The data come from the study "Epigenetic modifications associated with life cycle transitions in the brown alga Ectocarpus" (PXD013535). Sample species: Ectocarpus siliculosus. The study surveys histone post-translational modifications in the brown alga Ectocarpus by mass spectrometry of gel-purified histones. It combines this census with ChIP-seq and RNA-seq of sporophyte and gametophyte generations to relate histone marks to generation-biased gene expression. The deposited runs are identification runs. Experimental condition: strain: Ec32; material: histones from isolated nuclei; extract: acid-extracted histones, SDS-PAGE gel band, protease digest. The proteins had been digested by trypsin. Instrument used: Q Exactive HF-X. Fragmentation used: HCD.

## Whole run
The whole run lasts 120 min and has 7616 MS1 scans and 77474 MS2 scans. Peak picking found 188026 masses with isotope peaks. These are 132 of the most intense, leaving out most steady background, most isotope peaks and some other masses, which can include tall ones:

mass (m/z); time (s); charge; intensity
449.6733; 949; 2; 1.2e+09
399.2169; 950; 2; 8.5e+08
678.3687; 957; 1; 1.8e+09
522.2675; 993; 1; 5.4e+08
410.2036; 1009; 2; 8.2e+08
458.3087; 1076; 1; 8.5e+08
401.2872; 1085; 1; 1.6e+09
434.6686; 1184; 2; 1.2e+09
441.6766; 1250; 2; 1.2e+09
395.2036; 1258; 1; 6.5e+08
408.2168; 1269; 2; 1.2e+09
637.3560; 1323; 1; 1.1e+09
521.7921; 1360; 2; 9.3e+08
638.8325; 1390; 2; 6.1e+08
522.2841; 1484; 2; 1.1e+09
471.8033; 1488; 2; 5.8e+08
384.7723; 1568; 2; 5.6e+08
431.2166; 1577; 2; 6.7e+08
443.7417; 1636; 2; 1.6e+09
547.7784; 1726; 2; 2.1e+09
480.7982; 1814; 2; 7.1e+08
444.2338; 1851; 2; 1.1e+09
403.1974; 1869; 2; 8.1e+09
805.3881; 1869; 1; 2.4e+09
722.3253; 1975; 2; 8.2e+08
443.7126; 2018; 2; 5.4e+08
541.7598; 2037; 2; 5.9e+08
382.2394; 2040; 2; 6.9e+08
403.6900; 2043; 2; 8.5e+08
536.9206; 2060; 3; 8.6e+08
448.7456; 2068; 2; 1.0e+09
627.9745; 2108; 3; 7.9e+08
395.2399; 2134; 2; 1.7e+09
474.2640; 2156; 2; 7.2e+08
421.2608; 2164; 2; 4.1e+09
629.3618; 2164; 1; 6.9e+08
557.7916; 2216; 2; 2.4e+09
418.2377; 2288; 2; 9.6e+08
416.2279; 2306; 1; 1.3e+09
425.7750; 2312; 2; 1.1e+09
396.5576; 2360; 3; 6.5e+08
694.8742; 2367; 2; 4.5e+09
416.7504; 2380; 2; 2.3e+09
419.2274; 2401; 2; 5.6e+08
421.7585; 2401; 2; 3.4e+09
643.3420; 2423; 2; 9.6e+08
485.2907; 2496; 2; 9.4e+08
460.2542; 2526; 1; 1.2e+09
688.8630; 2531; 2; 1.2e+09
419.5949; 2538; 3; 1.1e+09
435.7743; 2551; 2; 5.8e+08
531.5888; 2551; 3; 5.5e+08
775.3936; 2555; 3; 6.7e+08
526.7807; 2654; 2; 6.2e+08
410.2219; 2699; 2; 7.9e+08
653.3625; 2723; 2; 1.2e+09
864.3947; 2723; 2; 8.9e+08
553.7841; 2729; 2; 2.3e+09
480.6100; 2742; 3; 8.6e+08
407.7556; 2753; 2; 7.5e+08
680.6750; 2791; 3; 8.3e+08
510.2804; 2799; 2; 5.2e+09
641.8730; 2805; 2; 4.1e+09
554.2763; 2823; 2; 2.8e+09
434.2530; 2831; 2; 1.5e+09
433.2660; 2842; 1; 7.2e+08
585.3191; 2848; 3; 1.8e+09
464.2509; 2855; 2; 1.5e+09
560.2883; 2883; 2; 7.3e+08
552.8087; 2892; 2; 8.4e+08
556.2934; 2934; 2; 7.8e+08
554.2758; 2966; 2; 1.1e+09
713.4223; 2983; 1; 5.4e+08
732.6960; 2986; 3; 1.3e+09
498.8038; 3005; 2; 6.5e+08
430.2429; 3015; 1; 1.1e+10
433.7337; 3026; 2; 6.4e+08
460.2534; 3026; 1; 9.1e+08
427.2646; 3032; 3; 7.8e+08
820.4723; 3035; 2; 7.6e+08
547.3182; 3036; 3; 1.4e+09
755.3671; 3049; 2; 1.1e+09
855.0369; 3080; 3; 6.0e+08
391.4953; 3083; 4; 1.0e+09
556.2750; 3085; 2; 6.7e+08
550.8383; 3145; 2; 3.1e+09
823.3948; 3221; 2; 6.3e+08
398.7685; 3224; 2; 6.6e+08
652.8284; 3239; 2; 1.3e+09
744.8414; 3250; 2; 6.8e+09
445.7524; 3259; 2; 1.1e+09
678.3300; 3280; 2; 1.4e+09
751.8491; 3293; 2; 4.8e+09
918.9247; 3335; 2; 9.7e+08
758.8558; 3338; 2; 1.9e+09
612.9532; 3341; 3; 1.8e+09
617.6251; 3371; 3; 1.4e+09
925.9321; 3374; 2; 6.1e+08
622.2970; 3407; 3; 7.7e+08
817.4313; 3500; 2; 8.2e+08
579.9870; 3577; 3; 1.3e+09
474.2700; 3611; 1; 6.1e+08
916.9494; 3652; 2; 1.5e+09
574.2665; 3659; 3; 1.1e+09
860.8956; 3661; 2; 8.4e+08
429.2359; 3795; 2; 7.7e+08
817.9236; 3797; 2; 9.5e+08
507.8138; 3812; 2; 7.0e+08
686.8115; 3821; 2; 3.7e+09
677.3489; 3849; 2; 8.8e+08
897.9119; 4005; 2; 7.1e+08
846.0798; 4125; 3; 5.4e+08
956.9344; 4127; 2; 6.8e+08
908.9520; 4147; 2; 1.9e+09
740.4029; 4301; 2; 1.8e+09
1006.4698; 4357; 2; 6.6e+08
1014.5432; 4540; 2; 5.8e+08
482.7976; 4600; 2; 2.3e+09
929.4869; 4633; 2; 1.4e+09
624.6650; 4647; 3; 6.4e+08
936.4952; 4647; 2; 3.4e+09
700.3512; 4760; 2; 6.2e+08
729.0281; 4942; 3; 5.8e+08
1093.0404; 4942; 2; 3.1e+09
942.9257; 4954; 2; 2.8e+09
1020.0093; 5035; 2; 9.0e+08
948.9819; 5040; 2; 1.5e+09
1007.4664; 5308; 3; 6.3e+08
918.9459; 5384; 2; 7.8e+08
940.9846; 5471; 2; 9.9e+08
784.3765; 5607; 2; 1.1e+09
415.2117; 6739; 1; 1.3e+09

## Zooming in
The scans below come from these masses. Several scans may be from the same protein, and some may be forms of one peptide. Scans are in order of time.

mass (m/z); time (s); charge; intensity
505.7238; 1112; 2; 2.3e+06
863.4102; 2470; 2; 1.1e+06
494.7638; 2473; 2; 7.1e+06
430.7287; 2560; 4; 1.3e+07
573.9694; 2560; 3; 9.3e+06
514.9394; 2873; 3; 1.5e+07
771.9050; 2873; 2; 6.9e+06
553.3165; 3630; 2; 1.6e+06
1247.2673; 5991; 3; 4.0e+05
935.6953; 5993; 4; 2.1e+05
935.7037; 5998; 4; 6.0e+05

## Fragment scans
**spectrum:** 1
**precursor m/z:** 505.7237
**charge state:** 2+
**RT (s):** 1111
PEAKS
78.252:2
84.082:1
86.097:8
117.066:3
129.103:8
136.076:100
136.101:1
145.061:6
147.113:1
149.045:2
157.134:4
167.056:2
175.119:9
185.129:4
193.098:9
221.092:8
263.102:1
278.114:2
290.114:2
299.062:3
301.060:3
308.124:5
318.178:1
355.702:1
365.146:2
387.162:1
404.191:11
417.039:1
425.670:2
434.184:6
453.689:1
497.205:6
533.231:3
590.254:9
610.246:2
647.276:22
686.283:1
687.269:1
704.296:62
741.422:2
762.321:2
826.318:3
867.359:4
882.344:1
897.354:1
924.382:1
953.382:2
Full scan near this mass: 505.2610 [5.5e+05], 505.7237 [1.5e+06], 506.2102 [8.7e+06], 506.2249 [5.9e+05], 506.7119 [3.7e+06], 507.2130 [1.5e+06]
Explained peaks: immonium L/I (86.097), a2 (157.134), y1 (175.119), b2 (185.129), y4 (610.246), y6-CH4SO (762.321), y6 (826.318), y7 (897.354)
Best hit: IASEC[+57.0215]M[+15.9949]QR (90%)
Source protein: Pyrophosphate-dependent phosphofructose kinase (Esi_0216_0030, D7FRM0)
Apparently also in the isolation window: SGYGGGEGGDR [z=2] - b2 (145.061), b3 (308.124), b4 (365.146), y4 (404.191), y5 (533.231), y6 (590.254), y7 (647.276), y8 (704.296), y9 (867.359), y10 (924.382)

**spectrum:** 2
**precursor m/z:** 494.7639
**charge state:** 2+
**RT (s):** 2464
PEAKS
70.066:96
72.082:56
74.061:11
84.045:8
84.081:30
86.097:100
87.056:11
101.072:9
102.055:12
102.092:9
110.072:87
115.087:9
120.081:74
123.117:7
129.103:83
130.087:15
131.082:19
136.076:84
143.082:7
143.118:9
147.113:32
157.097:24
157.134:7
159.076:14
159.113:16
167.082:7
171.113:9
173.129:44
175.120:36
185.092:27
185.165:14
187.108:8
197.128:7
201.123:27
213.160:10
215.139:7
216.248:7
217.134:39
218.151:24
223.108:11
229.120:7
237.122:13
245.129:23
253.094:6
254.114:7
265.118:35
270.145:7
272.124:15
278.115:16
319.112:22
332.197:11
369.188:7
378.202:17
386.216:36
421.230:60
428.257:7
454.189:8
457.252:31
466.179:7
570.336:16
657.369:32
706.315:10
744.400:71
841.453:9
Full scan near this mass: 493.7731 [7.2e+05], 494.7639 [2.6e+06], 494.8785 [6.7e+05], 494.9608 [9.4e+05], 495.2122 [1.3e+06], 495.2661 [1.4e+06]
Explained peaks: immonium P (70.066), immonium L/I (86.097), immonium N (87.056), immonium F (120.081), y1 (175.120), a2 (217.134), b2 (245.129), int PSS-H2O (254.114), int PSS (272.124), y3-NH3 (369.188), y3 (386.216), y8++ (421.230), y4 (457.252), y5 (570.336), y6 (657.369), y7 (744.400), y8 (841.453)
Best hit: FPSSLAPNR (99%)
Source protein: Pyrophosphate-dependent phosphofructose kinase (Esi_0216_0030, D7FRM0)

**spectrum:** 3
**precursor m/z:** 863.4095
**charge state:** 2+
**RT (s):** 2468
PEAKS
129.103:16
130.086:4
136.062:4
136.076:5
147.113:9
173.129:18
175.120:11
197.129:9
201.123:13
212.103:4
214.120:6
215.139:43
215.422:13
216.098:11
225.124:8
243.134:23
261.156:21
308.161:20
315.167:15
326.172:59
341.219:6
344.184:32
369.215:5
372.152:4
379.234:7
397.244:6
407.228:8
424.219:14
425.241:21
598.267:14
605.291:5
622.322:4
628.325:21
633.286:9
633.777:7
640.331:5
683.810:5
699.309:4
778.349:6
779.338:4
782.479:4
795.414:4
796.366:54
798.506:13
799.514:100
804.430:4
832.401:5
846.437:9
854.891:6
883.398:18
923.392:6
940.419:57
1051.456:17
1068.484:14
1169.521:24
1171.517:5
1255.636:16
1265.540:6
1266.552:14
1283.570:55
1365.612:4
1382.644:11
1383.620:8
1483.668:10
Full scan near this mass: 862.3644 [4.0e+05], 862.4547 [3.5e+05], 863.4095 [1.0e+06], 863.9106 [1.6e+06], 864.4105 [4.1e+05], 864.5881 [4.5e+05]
Explained peaks: y1-H2O (129.103), y1-NH3 (130.086), immonium Y (136.076), y1 (147.113), int TV-CO (173.129), int TV (201.123), int VN (214.120), a2 (215.139), int NT (216.098), b2-H2O (225.124), b2 (243.134), y2 (261.156), int TVN (315.167), b3-H2O (326.172), b3 (344.184), y3 (424.219), b4-H2O (425.241), y4 (598.267), y11-H2O++ (633.286), y11-NH3++ (633.777), b6-H2O (640.331), y5 (699.309), y6-H2O (778.349), y6-NH3 (779.338), y6 (796.366), p-NH3++ (854.891), y7 (883.398), y8-NH3 (923.392), y8 (940.419), y9-NH3 (1051.456), y9 (1068.484), y10 (1169.521), y11-NH3 (1266.552), y11 (1283.570), y12-NH3 (1365.612), y12 (1382.644)
Best hit: EITVNTQGSPTC[+71.0371]YNK (90%)
Source protein: Pyrophosphate-dependent phosphofructose kinase (Esi_0216_0030, D7FRM0)

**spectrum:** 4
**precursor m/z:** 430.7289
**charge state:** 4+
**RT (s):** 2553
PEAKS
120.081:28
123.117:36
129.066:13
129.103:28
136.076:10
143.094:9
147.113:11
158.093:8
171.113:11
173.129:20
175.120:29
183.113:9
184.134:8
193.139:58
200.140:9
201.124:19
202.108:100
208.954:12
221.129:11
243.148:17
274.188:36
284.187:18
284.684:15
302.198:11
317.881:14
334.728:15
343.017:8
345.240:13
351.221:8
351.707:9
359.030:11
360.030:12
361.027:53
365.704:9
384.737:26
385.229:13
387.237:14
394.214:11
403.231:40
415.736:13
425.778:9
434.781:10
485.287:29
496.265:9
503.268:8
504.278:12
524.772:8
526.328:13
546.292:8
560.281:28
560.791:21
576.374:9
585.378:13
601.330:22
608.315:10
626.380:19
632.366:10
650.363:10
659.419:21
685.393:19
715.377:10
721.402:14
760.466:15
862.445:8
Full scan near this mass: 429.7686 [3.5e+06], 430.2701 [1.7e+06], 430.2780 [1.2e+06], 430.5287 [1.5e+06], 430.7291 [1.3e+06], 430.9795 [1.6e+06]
Explained peaks: immonium F (120.081), b2 (129.066), y1-NH3 (158.093), y1 (175.120), y2 (274.188), y3 (403.231), b9++ (503.268), y4 (504.278), y5 (601.330), b6 (608.315), y6 (715.377), b7 (721.402), y7 (862.445)
Best hit: AGPRPELHFNPTEVR (99%)
Source protein: Pyrophosphate-dependent phosphofructose kinase (Esi_0216_0030, D7FRM0)

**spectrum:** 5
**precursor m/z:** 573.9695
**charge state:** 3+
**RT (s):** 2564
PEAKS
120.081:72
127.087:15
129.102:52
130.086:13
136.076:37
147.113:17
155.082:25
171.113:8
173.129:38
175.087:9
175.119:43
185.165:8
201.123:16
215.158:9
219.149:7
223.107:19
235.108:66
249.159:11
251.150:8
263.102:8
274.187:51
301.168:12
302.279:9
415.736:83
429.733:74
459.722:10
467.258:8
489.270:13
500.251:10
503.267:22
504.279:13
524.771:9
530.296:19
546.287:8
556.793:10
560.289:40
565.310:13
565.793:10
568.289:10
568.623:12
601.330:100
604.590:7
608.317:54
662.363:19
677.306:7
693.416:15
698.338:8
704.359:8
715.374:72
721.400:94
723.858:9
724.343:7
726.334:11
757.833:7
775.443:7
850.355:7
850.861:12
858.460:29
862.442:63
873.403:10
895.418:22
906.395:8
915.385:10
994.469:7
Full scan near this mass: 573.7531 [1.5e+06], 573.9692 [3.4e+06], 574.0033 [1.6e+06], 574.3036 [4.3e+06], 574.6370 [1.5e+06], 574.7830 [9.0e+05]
The same neutral mass as scan 4, in a different charge state and at about the same time. Shared peaks include scan 4's b7, b9++, y1, y2, y4, y5, y6 and y7.
Explained peaks: immonium F (120.081), int GP-CO (127.087), int GP (155.082), y1 (175.119), int LH (251.150), y2 (274.187), y5++ (301.168), b8++ (429.733), y8++ (500.251), b9++ (503.267), y4 (504.279), y9++ (556.793), b10++ (560.289), p-NH3+++ (568.289), p-NH3+++ isotope (568.623), y5 (601.330), b6 (608.317), y6 (715.374), b7 (721.400), b13++ (723.858), b8 (858.460), y7 (862.442)
Best hit: AGPRPELHFNPTEVR (99%)
Source protein: Pyrophosphate-dependent phosphofructose kinase (Esi_0216_0030, D7FRM0)

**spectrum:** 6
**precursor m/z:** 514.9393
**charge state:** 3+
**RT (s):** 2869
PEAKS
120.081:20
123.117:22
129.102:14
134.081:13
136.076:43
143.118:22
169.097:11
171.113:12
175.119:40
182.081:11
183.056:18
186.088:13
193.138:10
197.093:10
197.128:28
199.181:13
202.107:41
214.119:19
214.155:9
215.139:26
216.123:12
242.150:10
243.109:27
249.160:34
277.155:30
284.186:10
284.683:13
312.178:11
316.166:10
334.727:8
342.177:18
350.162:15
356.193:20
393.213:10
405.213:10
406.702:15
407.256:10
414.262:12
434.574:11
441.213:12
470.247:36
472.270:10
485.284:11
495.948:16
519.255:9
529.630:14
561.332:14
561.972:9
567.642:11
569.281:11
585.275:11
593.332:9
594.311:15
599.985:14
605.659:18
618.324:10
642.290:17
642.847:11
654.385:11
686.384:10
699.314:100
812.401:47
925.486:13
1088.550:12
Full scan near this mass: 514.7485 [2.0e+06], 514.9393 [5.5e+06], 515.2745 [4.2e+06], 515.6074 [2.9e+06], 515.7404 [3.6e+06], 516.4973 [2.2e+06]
Explained peaks: immonium Y (136.076), y1 (175.119), b2-NH3 (197.093), b2 (214.119), y2 (312.178), b3 (342.177), y7++ (350.162), int NQL (356.193), int QLY (405.213), y8++ (406.702), y4 (470.247), int NQLY (519.255), y5 (585.275), b5 (618.324), y6 (642.290), y7 (699.314), y8 (812.401), y9 (925.486), y10 (1088.550)
Best hit: VNQLYIIGGDGTHR (99%)
Source protein: Pyrophosphate-dependent phosphofructose kinase (Esi_0216_0030, D7FRM0)

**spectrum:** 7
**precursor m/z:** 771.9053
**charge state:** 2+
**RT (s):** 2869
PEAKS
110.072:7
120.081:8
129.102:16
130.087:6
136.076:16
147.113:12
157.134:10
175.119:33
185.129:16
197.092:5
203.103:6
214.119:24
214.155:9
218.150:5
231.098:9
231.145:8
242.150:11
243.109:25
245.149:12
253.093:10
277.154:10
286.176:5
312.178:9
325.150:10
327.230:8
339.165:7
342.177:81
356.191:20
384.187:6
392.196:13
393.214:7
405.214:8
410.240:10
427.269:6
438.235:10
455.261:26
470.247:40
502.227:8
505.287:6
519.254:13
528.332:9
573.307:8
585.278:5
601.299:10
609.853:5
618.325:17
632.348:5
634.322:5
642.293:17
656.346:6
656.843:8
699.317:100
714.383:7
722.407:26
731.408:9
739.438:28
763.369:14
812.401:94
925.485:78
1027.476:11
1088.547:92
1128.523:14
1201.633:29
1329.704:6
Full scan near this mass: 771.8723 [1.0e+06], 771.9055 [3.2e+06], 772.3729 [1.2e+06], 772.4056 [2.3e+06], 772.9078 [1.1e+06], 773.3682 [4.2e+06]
The same neutral mass as scan 6, in a different charge state and at about the same time. Recurring here: that scan's y2, y4, y5, y6, y7, y8, y9 and y10.
Explained peaks: immonium H (110.072), immonium Y (136.076), y1 (175.119), b2-NH3 (197.092), b2 (214.119), int QL-CO (214.155), int QL (242.150), int NQ (243.109), int LY (277.154), y2 (312.178), b3-NH3 (325.150), b3 (342.177), int NQL (356.191), int QLY (405.214), a4 (427.269), b4-NH3 (438.235), b4 (455.261), y4 (470.247), int NQLY (519.254), y5 (585.278), b5-NH3 (601.299), b5 (618.325), y6 (642.293), y12-H2O++ (656.346), y12-H2O++ isotope (656.843), y7 (699.317), b6-NH3 (714.383), b6 (731.408), y8 (812.401), y9 (925.485), y10 (1088.547), y11 (1201.633)
Best hit: VNQLYIIGGDGTHR (99%)
Source protein: Pyrophosphate-dependent phosphofructose kinase (Esi_0216_0030, D7FRM0)

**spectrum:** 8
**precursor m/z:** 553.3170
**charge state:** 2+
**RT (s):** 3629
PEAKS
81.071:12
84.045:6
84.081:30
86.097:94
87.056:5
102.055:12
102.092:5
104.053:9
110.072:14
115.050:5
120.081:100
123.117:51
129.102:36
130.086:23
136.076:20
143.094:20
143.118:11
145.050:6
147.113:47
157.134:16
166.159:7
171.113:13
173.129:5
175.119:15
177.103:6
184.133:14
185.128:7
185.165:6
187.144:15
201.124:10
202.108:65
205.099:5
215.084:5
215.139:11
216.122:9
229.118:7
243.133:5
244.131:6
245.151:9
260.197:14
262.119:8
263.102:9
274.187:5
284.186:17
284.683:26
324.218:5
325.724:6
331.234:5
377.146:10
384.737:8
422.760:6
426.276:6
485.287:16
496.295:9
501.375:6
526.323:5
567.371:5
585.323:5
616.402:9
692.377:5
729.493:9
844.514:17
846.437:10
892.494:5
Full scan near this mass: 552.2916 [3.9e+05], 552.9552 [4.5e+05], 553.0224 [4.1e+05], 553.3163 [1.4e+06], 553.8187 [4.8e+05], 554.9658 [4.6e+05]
Explained peaks: immonium K-NH3 (84.081), immonium L/I (86.097), a2 (87.056), b2 (115.050), immonium F (120.081), y1-H2O (129.102), y1-NH3 (130.086), y1 (147.113), y2 (260.197), b3 (262.119), b4 (377.146), y7++ (422.760), y8++ (496.295), y4 (501.375), y5 (616.402), y6 (729.493), y7 (844.514), b8 (846.437)
Best hit: GGFDLDKIIK (99%)
Source protein: Pyrophosphate-dependent phosphofructose kinase (Esi_0216_0030, D7FRM0)

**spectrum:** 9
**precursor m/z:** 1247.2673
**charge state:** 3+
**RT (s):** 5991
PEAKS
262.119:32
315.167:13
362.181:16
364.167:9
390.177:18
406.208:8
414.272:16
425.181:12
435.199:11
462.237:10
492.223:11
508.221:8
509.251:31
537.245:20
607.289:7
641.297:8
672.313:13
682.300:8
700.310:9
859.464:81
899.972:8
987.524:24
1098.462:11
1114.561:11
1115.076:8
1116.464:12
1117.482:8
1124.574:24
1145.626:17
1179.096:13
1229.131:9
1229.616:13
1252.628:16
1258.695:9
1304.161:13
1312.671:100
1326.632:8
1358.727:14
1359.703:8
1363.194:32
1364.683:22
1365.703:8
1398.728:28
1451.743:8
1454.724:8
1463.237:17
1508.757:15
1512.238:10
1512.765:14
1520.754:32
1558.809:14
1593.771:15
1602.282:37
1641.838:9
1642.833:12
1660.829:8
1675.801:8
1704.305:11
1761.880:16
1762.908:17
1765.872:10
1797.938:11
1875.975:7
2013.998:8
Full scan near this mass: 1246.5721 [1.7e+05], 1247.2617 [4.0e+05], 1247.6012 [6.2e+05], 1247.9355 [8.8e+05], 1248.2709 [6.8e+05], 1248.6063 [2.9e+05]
Explained peaks: b3 (262.119), a5 (362.181), b5 (390.177), y4 (406.208), a6 (509.251), b6 (537.245), a7 (672.313), b7-H2O (682.300), b7 (700.310), y9 (859.464), y10 (987.524), b11-H2O (1098.462), y21++ (1114.561), b11 (1116.464), y11 (1124.574), y22++ (1179.096), y12 (1252.628), y25-NH3++ (1304.161), y25++ (1312.671), y26++ (1363.194), y27++ (1398.728), y28-NH3++ (1454.724), y28++ (1463.237), y29-NH3++ (1512.238), y29++ (1520.754), y30-NH3++ (1593.771), y30++ (1602.282), y15 (1641.838), y15 isotope (1642.833), y31++ (1675.801), y32++ (1704.305), y17 (1797.938), y19 (2013.998)
Best hit: GGFAGFYDEATPAVELTSEGVEFLQHQPGSVLGSSR (99%)
Source protein: Pyrophosphate-dependent phosphofructose kinase (Esi_0216_0030, D7FRM0)

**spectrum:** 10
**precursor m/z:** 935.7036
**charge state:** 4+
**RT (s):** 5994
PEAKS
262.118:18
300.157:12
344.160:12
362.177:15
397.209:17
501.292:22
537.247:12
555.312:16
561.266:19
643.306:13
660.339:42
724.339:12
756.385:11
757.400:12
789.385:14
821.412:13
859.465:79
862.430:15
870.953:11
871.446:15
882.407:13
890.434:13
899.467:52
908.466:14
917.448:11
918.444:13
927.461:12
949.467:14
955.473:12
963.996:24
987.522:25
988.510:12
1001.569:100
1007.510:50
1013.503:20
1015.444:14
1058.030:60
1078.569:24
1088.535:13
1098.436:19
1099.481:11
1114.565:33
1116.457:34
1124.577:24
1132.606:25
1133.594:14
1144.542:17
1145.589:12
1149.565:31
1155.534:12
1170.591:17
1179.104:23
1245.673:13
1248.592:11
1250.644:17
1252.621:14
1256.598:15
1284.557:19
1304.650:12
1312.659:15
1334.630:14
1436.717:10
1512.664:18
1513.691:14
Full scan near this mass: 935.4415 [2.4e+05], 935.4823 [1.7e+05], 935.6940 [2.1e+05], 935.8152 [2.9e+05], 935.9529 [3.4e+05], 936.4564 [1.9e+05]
Same neutral mass as scan 9, in a different charge state and at about the same time. The peaks in common include that scan's b11, y9, y10, y11, y12, y21++, y22++ and y25++.
Explained peaks: b3 (262.118), int AVE (300.157), int PAVE (397.209), b6 (537.247), y15++ (821.412), y9 (859.465), y16-NH3++ (862.430), y16++ (870.953), y17++ (899.467), y18-NH3++ (955.473), y18++ (963.996), y10 (987.522), y19++ (1007.510), y20++ (1058.030), b11-H2O (1098.436), y21++ (1114.565), b11 (1116.457), y11 (1124.577), y22-NH3++ (1170.591), y22++ (1179.104), y12 (1252.621), b13 (1284.557), y25++ (1312.659), b15 (1512.664)
Best hit: GGFAGFYDEATPAVELTSEGVEFLQHQPGSVLGSSR (90%)
Source protein: Pyrophosphate-dependent phosphofructose kinase (Esi_0216_0030, D7FRM0)

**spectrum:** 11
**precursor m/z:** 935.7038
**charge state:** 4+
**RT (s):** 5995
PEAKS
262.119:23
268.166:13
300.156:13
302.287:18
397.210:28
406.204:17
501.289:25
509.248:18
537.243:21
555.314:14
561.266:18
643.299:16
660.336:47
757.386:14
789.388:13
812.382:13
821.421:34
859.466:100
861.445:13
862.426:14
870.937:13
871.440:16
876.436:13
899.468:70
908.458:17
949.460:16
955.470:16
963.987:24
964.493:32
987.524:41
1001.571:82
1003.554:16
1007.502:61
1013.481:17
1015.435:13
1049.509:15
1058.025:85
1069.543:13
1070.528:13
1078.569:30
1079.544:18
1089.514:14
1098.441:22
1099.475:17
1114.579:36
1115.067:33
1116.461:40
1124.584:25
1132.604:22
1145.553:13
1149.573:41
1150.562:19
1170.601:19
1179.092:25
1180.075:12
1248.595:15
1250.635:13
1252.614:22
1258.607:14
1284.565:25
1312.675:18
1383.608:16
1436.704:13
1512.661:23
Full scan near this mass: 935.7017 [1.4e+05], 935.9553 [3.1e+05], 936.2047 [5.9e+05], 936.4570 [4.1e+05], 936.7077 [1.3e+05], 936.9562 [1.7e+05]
The same precursor as scan 10 and at about the same time. The peaks in common include scan 10's y15++, y17++, y18++, y19++, y20++, y21++, y22++ and y25++.
Explained peaks: b3 (262.119), int PAV (268.166), int AVE (300.156), int PAVE (397.210), y4 (406.204), a6 (509.248), b6 (537.243), y15++ (821.421), y9 (859.466), y17++ (899.468), y18-NH3++ (955.470), y18++ (963.987), y18++ isotope (964.493), y10 (987.524), y19++ (1007.502), y20-NH3++ (1049.509), y20++ (1058.025), b11-H2O (1098.441), y21++ (1114.579), b11 (1116.461), y11 (1124.584), y22++ (1179.092), b13 (1284.565), y25++ (1312.675), b14 (1383.608), b15 (1512.661)
Best hit: GGFAGFYDEATPAVELTSEGVEFLQHQPGSVLGSSR (90%)
Source protein: Pyrophosphate-dependent phosphofructose kinase (Esi_0216_0030, D7FRM0)

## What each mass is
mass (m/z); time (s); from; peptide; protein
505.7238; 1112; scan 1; IASEC[+57.0215]M[+15.9949]QR; Pyrophosphate-dependent phosphofructose kinase (D7FRM0)
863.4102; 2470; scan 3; EITVNTQGSPTC[+71.0371]YNK; Pyrophosphate-dependent phosphofructose kinase (D7FRM0)
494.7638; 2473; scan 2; FPSSLAPNR; Pyrophosphate-dependent phosphofructose kinase (D7FRM0)
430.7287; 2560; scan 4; AGPRPELHFNPTEVR; Pyrophosphate-dependent phosphofructose kinase (D7FRM0)
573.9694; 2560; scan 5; AGPRPELHFNPTEVR; Pyrophosphate-dependent phosphofructose kinase (D7FRM0)
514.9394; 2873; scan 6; VNQLYIIGGDGTHR; Pyrophosphate-dependent phosphofructose kinase (D7FRM0)
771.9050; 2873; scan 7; VNQLYIIGGDGTHR; Pyrophosphate-dependent phosphofructose kinase (D7FRM0)
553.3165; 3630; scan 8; GGFDLDKIIK; Pyrophosphate-dependent phosphofructose kinase (D7FRM0)
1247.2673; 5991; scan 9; GGFAGFYDEATPAVELTSEGVEFLQHQPGSVLGSSR; Pyrophosphate-dependent phosphofructose kinase (D7FRM0)
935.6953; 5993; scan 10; GGFAGFYDEATPAVELTSEGVEFLQHQPGSVLGSSR; Pyrophosphate-dependent phosphofructose kinase (D7FRM0)
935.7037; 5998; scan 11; GGFAGFYDEATPAVELTSEGVEFLQHQPGSVLGSSR; Pyrophosphate-dependent phosphofructose kinase (D7FRM0)

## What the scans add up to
- Scans 1, 2, 3, 4, 5, 6, 7, 8, 9, 10 and 11: 7 peptides of Pyrophosphate-dependent phosphofructose kinase (Esi_0216_0030, D7FRM0). These scans cover residues 58-81, 109-123, 161-206, 213-226 and 231-238 of its 488 residues.